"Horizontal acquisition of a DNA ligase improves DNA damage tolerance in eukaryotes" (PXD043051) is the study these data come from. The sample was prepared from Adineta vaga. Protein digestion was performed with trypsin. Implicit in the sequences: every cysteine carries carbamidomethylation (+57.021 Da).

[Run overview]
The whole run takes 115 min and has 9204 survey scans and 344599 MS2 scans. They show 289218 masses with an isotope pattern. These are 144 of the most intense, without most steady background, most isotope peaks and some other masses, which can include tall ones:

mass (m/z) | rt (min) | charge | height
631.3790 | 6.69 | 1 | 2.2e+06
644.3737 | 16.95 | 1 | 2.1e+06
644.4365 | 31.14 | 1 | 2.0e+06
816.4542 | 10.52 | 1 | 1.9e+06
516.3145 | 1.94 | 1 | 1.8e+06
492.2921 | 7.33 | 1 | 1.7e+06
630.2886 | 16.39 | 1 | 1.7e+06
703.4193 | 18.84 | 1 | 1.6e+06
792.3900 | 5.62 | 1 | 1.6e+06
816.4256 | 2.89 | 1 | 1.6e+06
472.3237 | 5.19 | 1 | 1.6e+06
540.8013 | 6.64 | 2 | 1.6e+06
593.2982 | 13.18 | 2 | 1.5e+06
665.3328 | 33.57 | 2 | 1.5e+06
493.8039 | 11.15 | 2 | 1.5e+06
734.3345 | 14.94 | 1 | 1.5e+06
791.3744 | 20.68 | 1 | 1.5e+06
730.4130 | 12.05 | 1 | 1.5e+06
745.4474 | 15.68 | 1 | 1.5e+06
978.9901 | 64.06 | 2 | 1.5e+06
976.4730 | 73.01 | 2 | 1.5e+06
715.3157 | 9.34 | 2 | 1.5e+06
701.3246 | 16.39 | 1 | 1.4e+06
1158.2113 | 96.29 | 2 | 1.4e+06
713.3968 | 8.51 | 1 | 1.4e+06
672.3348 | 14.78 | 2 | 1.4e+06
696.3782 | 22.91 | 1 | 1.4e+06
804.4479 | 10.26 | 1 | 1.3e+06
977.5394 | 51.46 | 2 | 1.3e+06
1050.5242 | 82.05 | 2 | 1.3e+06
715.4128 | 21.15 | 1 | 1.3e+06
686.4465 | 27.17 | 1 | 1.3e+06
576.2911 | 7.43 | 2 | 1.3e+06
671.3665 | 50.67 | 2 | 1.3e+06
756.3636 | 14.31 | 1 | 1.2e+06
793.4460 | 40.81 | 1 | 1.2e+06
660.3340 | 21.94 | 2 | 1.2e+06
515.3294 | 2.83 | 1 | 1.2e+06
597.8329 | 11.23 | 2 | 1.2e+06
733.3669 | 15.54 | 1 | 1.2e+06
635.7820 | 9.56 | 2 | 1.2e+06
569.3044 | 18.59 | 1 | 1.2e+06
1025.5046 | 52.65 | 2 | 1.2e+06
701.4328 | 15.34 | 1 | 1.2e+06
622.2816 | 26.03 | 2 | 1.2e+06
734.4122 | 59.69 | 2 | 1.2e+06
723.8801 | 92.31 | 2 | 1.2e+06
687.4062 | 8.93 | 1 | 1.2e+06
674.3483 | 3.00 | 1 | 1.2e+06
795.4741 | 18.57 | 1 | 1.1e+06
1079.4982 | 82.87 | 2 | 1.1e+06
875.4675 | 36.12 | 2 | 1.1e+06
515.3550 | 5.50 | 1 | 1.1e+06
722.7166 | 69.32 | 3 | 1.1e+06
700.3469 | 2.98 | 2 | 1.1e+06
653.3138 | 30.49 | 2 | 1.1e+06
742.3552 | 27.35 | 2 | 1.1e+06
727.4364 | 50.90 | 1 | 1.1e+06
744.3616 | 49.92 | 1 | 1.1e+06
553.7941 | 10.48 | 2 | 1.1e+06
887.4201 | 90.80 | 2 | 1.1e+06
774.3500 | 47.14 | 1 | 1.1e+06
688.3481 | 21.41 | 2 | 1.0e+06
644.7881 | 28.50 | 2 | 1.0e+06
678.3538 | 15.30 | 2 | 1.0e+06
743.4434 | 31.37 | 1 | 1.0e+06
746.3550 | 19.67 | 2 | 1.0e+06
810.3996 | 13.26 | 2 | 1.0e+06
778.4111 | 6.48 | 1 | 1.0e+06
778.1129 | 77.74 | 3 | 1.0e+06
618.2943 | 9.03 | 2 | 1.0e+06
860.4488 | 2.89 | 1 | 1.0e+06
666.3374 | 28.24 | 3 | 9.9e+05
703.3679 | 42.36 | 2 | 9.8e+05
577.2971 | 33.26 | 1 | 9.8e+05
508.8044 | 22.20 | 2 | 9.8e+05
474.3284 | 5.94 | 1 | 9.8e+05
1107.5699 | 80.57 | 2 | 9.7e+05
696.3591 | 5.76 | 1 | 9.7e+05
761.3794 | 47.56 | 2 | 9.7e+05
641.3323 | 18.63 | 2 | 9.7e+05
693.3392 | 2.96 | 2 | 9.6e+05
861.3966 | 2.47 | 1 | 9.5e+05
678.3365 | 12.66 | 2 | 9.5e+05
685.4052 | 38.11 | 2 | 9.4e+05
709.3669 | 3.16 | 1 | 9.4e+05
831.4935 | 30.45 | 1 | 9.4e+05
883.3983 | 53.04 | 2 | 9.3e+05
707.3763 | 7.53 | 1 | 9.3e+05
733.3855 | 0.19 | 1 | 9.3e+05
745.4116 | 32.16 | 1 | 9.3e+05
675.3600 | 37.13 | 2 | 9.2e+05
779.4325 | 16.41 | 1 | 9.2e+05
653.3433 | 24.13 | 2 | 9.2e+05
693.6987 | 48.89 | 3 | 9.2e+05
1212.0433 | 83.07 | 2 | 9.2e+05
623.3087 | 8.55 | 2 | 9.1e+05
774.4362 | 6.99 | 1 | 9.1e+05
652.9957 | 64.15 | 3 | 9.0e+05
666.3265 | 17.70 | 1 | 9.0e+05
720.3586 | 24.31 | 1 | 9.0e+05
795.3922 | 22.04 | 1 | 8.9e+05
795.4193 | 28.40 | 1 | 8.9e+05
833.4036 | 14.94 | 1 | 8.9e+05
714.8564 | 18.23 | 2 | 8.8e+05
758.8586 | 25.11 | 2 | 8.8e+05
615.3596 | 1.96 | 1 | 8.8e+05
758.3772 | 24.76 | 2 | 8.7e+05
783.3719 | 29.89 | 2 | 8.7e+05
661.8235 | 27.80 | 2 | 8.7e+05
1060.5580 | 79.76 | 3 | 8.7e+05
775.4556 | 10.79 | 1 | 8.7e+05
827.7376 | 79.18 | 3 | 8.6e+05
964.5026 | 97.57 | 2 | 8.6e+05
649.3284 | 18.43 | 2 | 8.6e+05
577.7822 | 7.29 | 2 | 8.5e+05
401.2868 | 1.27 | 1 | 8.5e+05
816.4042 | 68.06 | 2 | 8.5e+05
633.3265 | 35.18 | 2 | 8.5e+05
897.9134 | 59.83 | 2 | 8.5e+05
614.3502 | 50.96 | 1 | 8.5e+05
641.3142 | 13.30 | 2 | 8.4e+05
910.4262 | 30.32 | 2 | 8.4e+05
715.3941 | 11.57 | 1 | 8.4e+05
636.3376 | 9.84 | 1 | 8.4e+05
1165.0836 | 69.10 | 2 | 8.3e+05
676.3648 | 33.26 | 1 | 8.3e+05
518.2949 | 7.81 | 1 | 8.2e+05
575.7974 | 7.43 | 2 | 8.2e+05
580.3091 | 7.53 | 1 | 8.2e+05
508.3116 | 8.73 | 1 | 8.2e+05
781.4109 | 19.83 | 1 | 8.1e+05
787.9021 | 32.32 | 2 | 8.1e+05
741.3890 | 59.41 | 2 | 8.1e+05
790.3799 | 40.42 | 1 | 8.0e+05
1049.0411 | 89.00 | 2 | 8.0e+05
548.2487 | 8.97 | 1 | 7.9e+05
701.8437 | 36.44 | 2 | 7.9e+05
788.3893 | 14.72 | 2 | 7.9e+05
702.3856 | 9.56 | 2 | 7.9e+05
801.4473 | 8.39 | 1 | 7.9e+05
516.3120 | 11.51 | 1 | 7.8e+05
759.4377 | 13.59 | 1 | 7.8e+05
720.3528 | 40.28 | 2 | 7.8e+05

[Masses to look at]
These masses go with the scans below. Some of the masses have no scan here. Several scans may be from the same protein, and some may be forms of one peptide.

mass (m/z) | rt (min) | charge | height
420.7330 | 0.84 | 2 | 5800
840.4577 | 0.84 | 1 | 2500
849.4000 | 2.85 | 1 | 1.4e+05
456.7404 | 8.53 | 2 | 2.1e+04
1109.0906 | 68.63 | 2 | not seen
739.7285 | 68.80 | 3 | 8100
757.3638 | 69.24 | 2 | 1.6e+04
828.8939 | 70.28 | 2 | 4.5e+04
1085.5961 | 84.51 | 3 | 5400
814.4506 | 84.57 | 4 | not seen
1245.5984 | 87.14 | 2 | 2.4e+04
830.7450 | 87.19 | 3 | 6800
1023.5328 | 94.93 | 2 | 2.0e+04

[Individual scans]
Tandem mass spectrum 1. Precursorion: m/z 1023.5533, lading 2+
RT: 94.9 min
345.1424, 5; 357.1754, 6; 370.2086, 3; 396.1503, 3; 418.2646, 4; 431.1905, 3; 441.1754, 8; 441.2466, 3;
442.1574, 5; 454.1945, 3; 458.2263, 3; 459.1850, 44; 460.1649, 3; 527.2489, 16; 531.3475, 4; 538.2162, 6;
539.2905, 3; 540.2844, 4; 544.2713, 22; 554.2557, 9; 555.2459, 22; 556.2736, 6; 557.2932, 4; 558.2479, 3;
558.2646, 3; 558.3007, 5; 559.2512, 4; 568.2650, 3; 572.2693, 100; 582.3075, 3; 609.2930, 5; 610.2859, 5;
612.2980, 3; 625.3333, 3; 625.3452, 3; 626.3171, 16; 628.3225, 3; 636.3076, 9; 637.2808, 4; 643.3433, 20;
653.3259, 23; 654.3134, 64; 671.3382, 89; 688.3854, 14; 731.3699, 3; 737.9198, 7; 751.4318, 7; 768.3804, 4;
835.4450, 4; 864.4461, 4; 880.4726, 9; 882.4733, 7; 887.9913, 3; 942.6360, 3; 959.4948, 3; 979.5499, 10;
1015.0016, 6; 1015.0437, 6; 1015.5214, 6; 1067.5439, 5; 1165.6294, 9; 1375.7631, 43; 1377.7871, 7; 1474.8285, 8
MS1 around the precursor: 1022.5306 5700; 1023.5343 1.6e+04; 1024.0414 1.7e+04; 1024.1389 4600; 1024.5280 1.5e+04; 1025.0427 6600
Interpreted peaks: 572.2693 (b5); 671.3382 (b6); 654.3134 (b6-NH3); 459.1850 (b4); 1375.7631 (y12); 653.3259 (b6-H2O); 555.2459 (b5-NH3); 544.2713 (a5); 643.3433 (a6); 688.3854 (y12²⁺); 979.5499 (y9); 880.4726 (y8); 1165.6294 (y10); 554.2557 (b5-H2O); 1474.8285 (y13); 441.1754 (b4-H2O); 751.4318 (y7); 737.9198 (y13²⁺); 357.1754 (int ENI); 1015.0437 (p-NH3²⁺); 1067.5439 (b9); 442.1574 (b4-NH3); 345.1424 (b3); 531.3475 (y5); 864.4461 (b8-NH3); 418.2646 (y4); 768.3804 (b7); 458.2263 (int TENI); 625.3333 (int PLWVE); 431.1905 (a4)
Top hit: NTENIVPLWVEGYLTAVK
Reliability: 99%

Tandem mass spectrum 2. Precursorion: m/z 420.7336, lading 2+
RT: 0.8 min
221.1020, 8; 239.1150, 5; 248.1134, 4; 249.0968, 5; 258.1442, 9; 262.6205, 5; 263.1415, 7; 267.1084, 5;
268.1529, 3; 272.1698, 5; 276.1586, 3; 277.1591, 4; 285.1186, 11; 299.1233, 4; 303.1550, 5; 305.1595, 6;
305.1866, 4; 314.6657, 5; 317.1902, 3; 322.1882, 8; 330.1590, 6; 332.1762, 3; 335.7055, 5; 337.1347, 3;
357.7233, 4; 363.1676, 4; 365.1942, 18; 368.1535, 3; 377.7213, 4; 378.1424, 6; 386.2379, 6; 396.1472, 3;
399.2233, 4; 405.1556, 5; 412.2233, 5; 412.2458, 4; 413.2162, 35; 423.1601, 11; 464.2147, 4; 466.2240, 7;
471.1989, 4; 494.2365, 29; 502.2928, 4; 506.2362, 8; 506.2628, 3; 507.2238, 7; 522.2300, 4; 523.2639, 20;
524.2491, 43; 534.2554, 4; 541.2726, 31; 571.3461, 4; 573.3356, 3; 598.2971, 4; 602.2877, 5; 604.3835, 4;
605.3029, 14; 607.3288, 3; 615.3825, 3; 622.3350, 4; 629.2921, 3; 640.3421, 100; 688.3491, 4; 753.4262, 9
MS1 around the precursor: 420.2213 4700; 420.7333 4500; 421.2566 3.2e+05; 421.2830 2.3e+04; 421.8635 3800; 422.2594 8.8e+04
Interpreted peaks: 640.3421 (y5); 524.2491 (y4-NH3); 413.2162 (y3); 541.2726 (y4); 494.2365 (int VQHE); 523.2639 (y4-H2O); 365.1942 (int VQH); 753.4262 (y6); 258.1442 (y2-H2O); 249.0968 (int HE-H2O); 239.1150 (int HE-CO); 267.1084 (int HE); 412.2233 (p-NH3²⁺); 622.3350 (y5-H2O); 276.1586 (y2)
Top hit: SLVQHEK
Reliability: 99%

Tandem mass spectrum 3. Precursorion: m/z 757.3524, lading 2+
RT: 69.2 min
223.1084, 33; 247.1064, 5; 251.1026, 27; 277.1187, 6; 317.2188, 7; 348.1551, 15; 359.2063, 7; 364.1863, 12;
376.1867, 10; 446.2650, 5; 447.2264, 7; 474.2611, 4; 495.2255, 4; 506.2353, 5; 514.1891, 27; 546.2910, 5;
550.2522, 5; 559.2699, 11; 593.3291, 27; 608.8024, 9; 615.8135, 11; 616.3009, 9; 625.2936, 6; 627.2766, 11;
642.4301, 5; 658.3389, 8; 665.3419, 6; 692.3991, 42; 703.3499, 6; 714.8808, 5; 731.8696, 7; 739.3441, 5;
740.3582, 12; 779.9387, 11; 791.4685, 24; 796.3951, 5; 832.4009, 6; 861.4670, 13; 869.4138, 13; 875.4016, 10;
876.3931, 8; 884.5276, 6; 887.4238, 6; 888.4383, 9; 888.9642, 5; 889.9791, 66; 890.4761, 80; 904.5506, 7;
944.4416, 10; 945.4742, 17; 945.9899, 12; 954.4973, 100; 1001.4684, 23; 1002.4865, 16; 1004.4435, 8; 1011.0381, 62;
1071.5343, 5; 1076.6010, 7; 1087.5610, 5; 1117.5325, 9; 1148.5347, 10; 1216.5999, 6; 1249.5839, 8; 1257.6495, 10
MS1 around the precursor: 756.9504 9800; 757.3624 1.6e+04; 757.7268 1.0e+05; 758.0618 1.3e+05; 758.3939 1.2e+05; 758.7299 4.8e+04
Interpreted peaks: 514.1891 (y4); 1001.4684 (y9); 348.1551 (b3-H2O); 869.4138 (b8-H2O); 740.3582 (y6); 627.2766 (b6); 1148.5347 (y10); 944.4416 (y8); 1249.5839 (y11); 887.4238 (b8); 625.2936 (y11²⁺); 247.1064 (b2-H2O); 495.2255 (b4-H2O)
Top hit: YTTFGGFLIHEDN
Reliability: 99%

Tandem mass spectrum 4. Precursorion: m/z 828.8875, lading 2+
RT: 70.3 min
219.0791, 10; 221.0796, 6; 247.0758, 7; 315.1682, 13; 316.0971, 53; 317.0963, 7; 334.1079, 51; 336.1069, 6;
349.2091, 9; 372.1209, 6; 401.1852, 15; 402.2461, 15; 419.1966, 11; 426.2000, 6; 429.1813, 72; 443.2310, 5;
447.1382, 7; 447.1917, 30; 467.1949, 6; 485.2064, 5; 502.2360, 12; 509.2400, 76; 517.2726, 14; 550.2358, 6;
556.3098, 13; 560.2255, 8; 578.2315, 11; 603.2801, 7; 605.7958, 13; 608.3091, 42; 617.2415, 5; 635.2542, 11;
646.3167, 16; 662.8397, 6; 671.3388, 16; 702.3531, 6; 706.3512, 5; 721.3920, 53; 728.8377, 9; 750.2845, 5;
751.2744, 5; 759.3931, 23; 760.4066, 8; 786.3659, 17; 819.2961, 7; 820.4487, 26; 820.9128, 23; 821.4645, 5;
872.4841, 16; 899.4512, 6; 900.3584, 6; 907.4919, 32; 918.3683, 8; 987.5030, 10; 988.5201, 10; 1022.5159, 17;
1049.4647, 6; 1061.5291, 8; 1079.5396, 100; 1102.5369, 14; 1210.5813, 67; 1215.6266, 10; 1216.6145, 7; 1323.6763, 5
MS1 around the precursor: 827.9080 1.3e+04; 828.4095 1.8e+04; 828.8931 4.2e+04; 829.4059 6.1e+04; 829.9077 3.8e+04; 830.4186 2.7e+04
Interpreted peaks: 1079.5396 (y10); 509.2400 (y4); 429.1813 (b4-H2O); 1210.5813 (y11); 316.0971 (b3-H2O); 721.3920 (y6); 334.1079 (b3); 608.3091 (y5); 907.4919 (y8); 447.1917 (b4); 1022.5159 (y9); 605.7958 (y11²⁺); 578.2315 (b5); 419.1966 (a4); 635.2542 (b6); 219.0791 (a2); 349.2091 (y3); 918.3683 (b9-H2O); 560.2255 (b5-H2O); 1061.5291 (y10-H2O); 247.0758 (b2); 819.2961 (b8-H2O); 550.2358 (a5); 1049.4647 (b10); 1323.6763 (y12); 617.2415 (b6-H2O); 750.2845 (b7)
Top hit: DMSIMGDSVLVCTTK
Reliability: 99%

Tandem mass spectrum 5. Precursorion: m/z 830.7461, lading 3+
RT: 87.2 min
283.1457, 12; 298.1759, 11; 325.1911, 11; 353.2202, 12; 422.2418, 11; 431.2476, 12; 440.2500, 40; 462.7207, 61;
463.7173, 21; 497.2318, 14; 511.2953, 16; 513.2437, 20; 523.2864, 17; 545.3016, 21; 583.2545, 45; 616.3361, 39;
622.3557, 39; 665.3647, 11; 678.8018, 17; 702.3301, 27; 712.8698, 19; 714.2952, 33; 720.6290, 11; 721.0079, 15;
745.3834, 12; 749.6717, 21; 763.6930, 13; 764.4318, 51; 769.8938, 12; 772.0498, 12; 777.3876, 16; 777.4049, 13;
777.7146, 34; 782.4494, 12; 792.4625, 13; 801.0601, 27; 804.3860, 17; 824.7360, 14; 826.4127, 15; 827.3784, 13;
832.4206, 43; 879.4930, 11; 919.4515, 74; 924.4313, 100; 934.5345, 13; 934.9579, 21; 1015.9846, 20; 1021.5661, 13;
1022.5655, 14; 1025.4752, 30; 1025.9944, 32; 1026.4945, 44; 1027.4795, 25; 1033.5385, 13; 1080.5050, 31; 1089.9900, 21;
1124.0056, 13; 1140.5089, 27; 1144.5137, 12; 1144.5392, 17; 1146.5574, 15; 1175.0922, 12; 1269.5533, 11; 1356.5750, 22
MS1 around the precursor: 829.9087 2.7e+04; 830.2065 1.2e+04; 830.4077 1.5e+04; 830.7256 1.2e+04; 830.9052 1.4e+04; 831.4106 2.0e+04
Interpreted peaks: 924.4313 (y7); 462.7207 (y7²⁺); 764.4318 (b8); 583.2545 (y4); 1026.4945 (y18²⁺+i); 440.2500 (b5); 622.3557 (int PLSPQV); 714.2952 (y5); 1025.9944 (y18²⁺); 1025.4752 (y8); 1140.5089 (y9); 1356.5750 (y11); 513.2437 (y8²⁺); 678.8018 (y11²⁺); 523.2864 (int PLSPQ); 824.7360 (p-H2O³⁺); 1022.5655 (b11+i); 827.3784 (y6); 1021.5661 (b11); 934.5345 (b10); 353.2202 (b4); 298.1759 (int PLS); 1269.5533 (y10); 422.2418 (b5-H2O); 665.3647 (b7)
Top hit: AAPLSPQVGLSLSEDTPLMCEFK
Reliability: 99%
Probable co-eluting peptide: ARVDEFPLCVHLVSDEYEQLSSEALEAGR (4+), giving 545.3016 (y5); 745.3834 (y7); 832.4206 (y8); 919.4515 (y9)

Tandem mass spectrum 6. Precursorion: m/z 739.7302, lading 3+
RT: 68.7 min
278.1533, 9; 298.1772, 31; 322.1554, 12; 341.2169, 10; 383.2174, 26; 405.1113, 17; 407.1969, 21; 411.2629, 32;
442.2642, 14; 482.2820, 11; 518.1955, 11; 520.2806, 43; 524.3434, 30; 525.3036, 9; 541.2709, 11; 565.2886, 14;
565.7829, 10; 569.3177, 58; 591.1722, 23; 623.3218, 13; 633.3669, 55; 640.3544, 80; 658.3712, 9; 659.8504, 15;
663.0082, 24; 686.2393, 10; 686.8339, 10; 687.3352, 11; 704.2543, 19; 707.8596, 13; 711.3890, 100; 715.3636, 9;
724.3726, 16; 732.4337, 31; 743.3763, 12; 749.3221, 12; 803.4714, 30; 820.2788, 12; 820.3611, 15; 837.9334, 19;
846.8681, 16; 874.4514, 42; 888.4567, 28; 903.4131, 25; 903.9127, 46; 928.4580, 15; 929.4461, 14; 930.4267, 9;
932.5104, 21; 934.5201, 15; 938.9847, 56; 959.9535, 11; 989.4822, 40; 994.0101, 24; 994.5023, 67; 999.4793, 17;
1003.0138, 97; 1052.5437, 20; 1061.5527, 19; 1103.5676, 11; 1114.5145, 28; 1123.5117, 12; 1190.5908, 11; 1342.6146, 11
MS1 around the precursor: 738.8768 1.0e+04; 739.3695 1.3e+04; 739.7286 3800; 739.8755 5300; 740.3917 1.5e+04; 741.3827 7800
Interpreted peaks: 1003.0138 (y17²⁺); 994.5023 (y17-NH3²⁺); 938.9847 (y16²⁺); 633.3669 (y5); 520.2806 (y4); 732.4337 (y6); 803.4714 (y7); 888.4567 (y15²⁺); 994.0101 (y17-H2O²⁺); 407.1969 (y3); 932.5104 (y8); 1052.5437 (y18²⁺); 837.9334 (y14²⁺); 1061.5527 (y9); 724.3726 (y12²⁺); 659.8504 (y11²⁺); 442.2642 (b4); 707.8596 (b12²⁺); 743.3763 (b13²⁺); 1190.5908 (y10); 341.2169 (b3); 278.1533 (y2); 715.3636 (y12-H2O²⁺); 525.3036 (b5-H2O)
Top hit: LVQTTNIEKEEEAVIIEMK
Reliability: 99%

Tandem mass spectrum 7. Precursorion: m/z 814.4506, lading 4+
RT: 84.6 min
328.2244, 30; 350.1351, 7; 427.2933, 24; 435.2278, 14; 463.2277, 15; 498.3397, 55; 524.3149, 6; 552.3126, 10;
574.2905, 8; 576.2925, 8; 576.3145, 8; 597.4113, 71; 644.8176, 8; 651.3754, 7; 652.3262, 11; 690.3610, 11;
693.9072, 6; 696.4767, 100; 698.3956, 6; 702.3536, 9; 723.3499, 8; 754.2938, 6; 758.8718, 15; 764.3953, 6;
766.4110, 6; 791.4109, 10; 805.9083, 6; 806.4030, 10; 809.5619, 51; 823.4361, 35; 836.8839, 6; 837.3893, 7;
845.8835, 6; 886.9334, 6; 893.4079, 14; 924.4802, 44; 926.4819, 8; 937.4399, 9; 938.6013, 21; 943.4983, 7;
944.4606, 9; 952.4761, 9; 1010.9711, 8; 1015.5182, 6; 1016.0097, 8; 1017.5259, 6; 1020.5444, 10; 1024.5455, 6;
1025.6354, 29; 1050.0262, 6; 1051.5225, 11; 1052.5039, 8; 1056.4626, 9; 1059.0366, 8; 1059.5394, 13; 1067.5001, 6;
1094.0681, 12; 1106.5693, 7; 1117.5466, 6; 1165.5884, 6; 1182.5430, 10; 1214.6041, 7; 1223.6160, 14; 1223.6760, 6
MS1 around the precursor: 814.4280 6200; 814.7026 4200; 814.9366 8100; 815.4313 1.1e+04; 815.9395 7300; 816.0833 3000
Interpreted peaks: 696.4767 (y6); 597.4113 (y5); 498.3397 (y4); 809.5619 (y7); 328.2244 (b3); 1025.6354 (y9); 427.2933 (b4); 938.6013 (y8); 1223.6160 (b23²⁺); 1059.5394 (b20²⁺+i); 576.2925 (int PNVHQ); 1059.0366 (b20²⁺); 943.4983 (y26³⁺); 1106.5693 (b21-H2O²⁺); 1214.6041 (b23-H2O²⁺); 1050.0262 (b20-H2O²⁺); 1015.5182 (b19²⁺)
Top hit: TILVPNVHQFPGHIACSSASLSEIVVPIIR
Reliability: 45%
Competing matches: TIIVPNVHQFPGHIACSSASLSEIVVPIIR [45%]
I/L variants: identical fragment masses.

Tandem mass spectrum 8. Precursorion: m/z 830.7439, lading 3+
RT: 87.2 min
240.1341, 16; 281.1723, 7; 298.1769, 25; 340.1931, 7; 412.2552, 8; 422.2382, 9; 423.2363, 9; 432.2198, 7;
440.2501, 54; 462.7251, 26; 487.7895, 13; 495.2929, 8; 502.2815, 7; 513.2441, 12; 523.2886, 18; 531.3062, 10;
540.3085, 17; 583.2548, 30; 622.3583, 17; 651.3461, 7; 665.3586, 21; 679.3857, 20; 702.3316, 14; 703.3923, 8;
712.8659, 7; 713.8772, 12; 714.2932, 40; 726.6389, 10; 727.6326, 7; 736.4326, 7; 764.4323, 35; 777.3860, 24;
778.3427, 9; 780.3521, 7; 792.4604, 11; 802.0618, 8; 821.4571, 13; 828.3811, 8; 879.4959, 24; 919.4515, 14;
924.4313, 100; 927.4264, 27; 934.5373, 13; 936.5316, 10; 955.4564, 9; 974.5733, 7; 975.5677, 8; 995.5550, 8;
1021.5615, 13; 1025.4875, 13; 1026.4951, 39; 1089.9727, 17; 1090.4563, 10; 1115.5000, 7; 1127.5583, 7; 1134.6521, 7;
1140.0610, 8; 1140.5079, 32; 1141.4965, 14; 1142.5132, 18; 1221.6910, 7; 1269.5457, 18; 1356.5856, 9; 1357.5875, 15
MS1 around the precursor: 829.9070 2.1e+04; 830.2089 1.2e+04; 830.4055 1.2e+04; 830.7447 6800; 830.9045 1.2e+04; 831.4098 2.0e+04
Same precursor as scan 5 and at about the same time. Shared peaks include scan 5's y5, y7, y7²⁺, y8, y8²⁺, y9, y10 and y11.
Interpreted peaks: 924.4313 (y7); 440.2501 (b5); 714.2932 (y5); 764.4323 (b8); 1140.5079 (y9); 583.2548 (y4); 462.7251 (y7²⁺); 298.1769 (int PLS); 665.3586 (b7); 1269.5457 (y10); 523.2886 (int PLSPQ); 622.3583 (int PLSPQV); 240.1341 (b3); 1025.4875 (y8); 1021.5615 (b11); 934.5373 (b10); 821.4571 (b9); 513.2441 (y8²⁺); 1356.5856 (y11); 422.2382 (b5-H2O); 412.2552 (a5); 495.2929 (int PQVGL); 1134.6521 (b12); 1221.6910 (b13); 736.4326 (a8)
Top hit: AAPLSPQVGLSLSEDTPLMCEFK
Reliability: 99%

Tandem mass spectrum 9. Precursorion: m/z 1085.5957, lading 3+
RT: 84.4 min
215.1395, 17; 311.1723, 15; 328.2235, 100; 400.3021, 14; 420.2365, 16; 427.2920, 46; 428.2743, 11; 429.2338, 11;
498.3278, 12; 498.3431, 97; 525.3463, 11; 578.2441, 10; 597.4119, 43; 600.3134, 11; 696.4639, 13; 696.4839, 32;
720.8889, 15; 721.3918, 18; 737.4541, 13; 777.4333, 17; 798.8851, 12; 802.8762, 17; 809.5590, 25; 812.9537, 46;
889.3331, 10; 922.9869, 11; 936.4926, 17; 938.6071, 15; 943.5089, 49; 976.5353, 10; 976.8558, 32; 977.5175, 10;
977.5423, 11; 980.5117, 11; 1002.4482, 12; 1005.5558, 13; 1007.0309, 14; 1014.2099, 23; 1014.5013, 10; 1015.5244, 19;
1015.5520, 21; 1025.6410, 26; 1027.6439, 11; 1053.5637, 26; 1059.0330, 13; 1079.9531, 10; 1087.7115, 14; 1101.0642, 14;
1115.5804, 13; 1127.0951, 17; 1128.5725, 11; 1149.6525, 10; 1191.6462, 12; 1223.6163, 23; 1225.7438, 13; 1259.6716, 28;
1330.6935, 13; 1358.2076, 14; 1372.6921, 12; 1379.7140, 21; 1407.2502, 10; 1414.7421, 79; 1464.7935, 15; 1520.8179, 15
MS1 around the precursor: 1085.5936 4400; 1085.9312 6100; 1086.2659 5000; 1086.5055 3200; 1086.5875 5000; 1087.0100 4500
Interpreted peaks: 328.2235 (b3); 498.3431 (y4); 1414.7421 (y26²⁺); 427.2920 (b4); 812.9537 (b15²⁺); 597.4119 (y5); 696.4839 (y6); 1259.6716 (y23²⁺); 1025.6410 (y9); 1053.5637 (y20²⁺); 809.5590 (y7); 1223.6163 (b23²⁺); 1015.5244 (b19²⁺); 721.3918 (b13²⁺+i); 777.4333 (b14²⁺); 215.1395 (b2); 1127.0951 (y21²⁺); 936.4926 (b17²⁺); 938.6071 (y8); 1520.8179 (y28²⁺); 311.1723 (int VPN); 720.8889 (b13²⁺); 737.4541 (b7); 1225.7438 (y11); 1059.0330 (b20²⁺); 1115.5804 (b21²⁺); 429.2338 (int SEIV); 976.5353 (y18²⁺); 1149.6525 (b10)
Top hit: TILVPNVHQFPGHIACSSASLSEIVVPIIR
Reliability: 50%
Competing matches: TIIVPNVHQFPGHIACSSASLSEIVVPIIR [50%]
I/L variants: identical fragment masses.

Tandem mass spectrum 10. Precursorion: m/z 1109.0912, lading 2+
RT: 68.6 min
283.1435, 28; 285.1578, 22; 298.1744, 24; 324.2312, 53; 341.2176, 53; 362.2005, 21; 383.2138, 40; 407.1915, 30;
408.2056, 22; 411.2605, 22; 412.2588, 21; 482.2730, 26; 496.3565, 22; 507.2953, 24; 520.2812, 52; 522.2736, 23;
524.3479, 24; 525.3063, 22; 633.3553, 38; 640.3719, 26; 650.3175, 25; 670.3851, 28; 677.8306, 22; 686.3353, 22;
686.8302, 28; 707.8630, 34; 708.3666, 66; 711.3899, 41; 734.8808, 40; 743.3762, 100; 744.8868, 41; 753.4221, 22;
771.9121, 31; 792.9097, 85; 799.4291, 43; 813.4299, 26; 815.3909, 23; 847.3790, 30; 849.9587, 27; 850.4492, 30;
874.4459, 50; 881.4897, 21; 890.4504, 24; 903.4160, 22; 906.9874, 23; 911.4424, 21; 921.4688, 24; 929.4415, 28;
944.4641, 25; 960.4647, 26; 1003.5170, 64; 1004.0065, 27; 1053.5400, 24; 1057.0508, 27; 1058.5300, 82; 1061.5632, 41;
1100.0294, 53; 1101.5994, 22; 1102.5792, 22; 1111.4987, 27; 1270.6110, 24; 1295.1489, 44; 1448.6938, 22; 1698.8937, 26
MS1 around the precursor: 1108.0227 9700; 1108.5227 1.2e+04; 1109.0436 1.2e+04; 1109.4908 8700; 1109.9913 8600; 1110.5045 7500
Same neutral mass as scan 6, in a different charge state and at about the same time. The peaks in common include that scan's b3, b12²⁺, b13²⁺, y3, y4, y5 and y9.
Interpreted peaks: 743.3762 (b13²⁺); 792.9097 (b14²⁺); 341.2176 (b3); 520.2812 (y4); 1061.5632 (y9); 633.3553 (y5); 707.8630 (b12²⁺); 771.9121 (y13-H2O²⁺); 407.1915 (y3); 522.2736 (y9-H2O²⁺); 525.3063 (b5-H2O); 753.4221 (b7-NH3); 881.4897 (b8-H2O)
Top hit: LVQTTNIEKEEEAVIIEMK
Reliability: 90%

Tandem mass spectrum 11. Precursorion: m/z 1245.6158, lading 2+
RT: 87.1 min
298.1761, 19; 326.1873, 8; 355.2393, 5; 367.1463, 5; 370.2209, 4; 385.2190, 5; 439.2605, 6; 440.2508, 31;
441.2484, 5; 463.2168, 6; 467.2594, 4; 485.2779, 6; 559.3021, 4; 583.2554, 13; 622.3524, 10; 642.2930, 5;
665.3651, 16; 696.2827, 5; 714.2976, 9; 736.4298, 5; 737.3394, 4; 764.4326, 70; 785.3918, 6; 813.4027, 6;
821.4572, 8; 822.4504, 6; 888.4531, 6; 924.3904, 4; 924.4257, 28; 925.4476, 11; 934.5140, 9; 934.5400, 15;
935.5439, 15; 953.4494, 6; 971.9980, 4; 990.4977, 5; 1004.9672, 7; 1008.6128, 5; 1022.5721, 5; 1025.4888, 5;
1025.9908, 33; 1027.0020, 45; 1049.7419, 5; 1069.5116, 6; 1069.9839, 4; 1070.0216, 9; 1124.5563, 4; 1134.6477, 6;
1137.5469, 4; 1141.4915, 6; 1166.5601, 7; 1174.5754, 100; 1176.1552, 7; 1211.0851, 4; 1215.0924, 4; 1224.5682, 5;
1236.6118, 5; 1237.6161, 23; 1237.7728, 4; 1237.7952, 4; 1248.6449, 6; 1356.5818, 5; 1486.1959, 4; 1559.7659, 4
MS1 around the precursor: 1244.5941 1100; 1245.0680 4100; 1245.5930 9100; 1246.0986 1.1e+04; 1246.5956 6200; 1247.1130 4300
The same neutral mass as scan 5, in a different charge state and at about the same time. Shared peaks include scan 5's b8, b10, y4, y5, y7, y8, y11 and y18²⁺.
Interpreted peaks: 1174.5754 (y21²⁺); 764.4326 (b8); 1025.9908 (y18²⁺); 440.2508 (b5); 924.4257 (y7); 298.1761 (int PLS); 665.3651 (b7); 934.5400 (b10); 935.5439 (b10+i); 583.2554 (y4); 622.3524 (int PLSPQV); 1070.0216 (y19²⁺+i); 714.2976 (y5); 821.4572 (b9); 1134.6477 (b12); 1069.5116 (y19²⁺); 1025.4888 (y8); 1236.6118 (p-H2O²⁺); 1356.5818 (y11); 696.2827 (y5-H2O)
Top hit: AAPLSPQVGLSLSEDTPLMCEFK
Reliability: 99%

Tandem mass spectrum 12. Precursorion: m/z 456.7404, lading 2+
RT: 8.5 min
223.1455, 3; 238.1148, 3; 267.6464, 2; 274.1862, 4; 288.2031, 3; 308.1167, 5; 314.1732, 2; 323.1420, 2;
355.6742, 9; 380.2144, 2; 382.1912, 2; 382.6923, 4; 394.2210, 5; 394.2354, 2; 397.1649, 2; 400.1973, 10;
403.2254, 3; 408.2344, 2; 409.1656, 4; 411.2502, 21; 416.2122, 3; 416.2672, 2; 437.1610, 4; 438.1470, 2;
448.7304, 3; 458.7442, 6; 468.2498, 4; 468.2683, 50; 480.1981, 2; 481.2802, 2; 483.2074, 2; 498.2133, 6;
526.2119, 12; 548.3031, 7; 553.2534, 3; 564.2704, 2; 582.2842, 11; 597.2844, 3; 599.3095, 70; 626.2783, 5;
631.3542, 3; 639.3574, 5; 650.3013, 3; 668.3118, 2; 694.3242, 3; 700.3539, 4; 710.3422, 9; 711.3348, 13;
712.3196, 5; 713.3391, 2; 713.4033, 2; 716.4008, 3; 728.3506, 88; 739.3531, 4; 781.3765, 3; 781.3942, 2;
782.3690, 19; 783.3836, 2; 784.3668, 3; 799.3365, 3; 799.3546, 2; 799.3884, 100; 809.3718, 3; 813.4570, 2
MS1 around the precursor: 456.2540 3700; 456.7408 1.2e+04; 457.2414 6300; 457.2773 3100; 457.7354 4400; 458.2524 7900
Interpreted peaks: 799.3884 (y7); 728.3506 (y6); 599.3095 (y5); 468.2683 (y4); 411.2502 (y3); 782.3690 (y7-NH3); 582.2842 (y5-NH3); 400.1973 (y7²⁺); 710.3422 (y6-H2O); 355.6742 (y6-H2O²⁺); 394.2210 (y3-NH3); 274.1862 (y2); 781.3765 (y7-H2O); 314.1732 (b3)
Top hit: IAEMGHVR
Reliability: 99%

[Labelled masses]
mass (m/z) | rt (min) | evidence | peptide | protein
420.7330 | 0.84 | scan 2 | SLVQHEK | a variant or close relative of C1q domain-containing protein (A0A814LA84)
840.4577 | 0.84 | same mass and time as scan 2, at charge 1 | SLVQHEK | a variant or close relative of C1q domain-containing protein (A0A814LA84)
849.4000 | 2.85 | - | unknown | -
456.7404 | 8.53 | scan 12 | IAEMGHVR | DNA sliding clamp PCNA (A0A813ULV6)
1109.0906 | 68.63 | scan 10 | LVQTTNIEKEEEAVIIEMK | DNA sliding clamp PCNA (A0A813ULV6)
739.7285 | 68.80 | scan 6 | LVQTTNIEKEEEAVIIEMK | DNA sliding clamp PCNA (A0A813ULV6)
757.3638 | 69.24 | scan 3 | YTTFGGFLIHEDN | C1q domain-containing protein (A0A814LA84)
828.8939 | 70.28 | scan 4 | DMSIMGDSVLVCTTK | DNA sliding clamp PCNA (A0A813ULV6)
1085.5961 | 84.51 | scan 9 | TILVPNVHQFPGHIACSSASLSEIVVPIIR (I or L uncertain) | C1q domain-containing protein (A0A814LA84)
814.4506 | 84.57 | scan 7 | TILVPNVHQFPGHIACSSASLSEIVVPIIR (I or L uncertain) | C1q domain-containing protein (A0A814LA84)
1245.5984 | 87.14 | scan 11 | AAPLSPQVGLSLSEDTPLMCEFK | DNA sliding clamp PCNA (A0A813ULV6)
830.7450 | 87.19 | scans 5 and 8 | AAPLSPQVGLSLSEDTPLMCEFK | DNA sliding clamp PCNA (A0A813ULV6)
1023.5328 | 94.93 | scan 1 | NTENIVPLWVEGYLTAVK | a variant or close relative of C1q domain-containing protein (A0A814LA84)

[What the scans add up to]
- Scans 1, 2, 3, 7 and 9: 4 peptides of C1q domain-containing protein (XAT740_LOCUS16352, A0A814LA84, Adineta ricciae) or of its close relatives.
- Scans 4, 5, 6, 8, 10, 11 and 12: 4 peptides of DNA sliding clamp PCNA (EDS130_LOCUS6262, A0A813ULV6, Adineta ricciae). These scans cover residues 150-164, 182-200 and 218-248 of its 260 residues.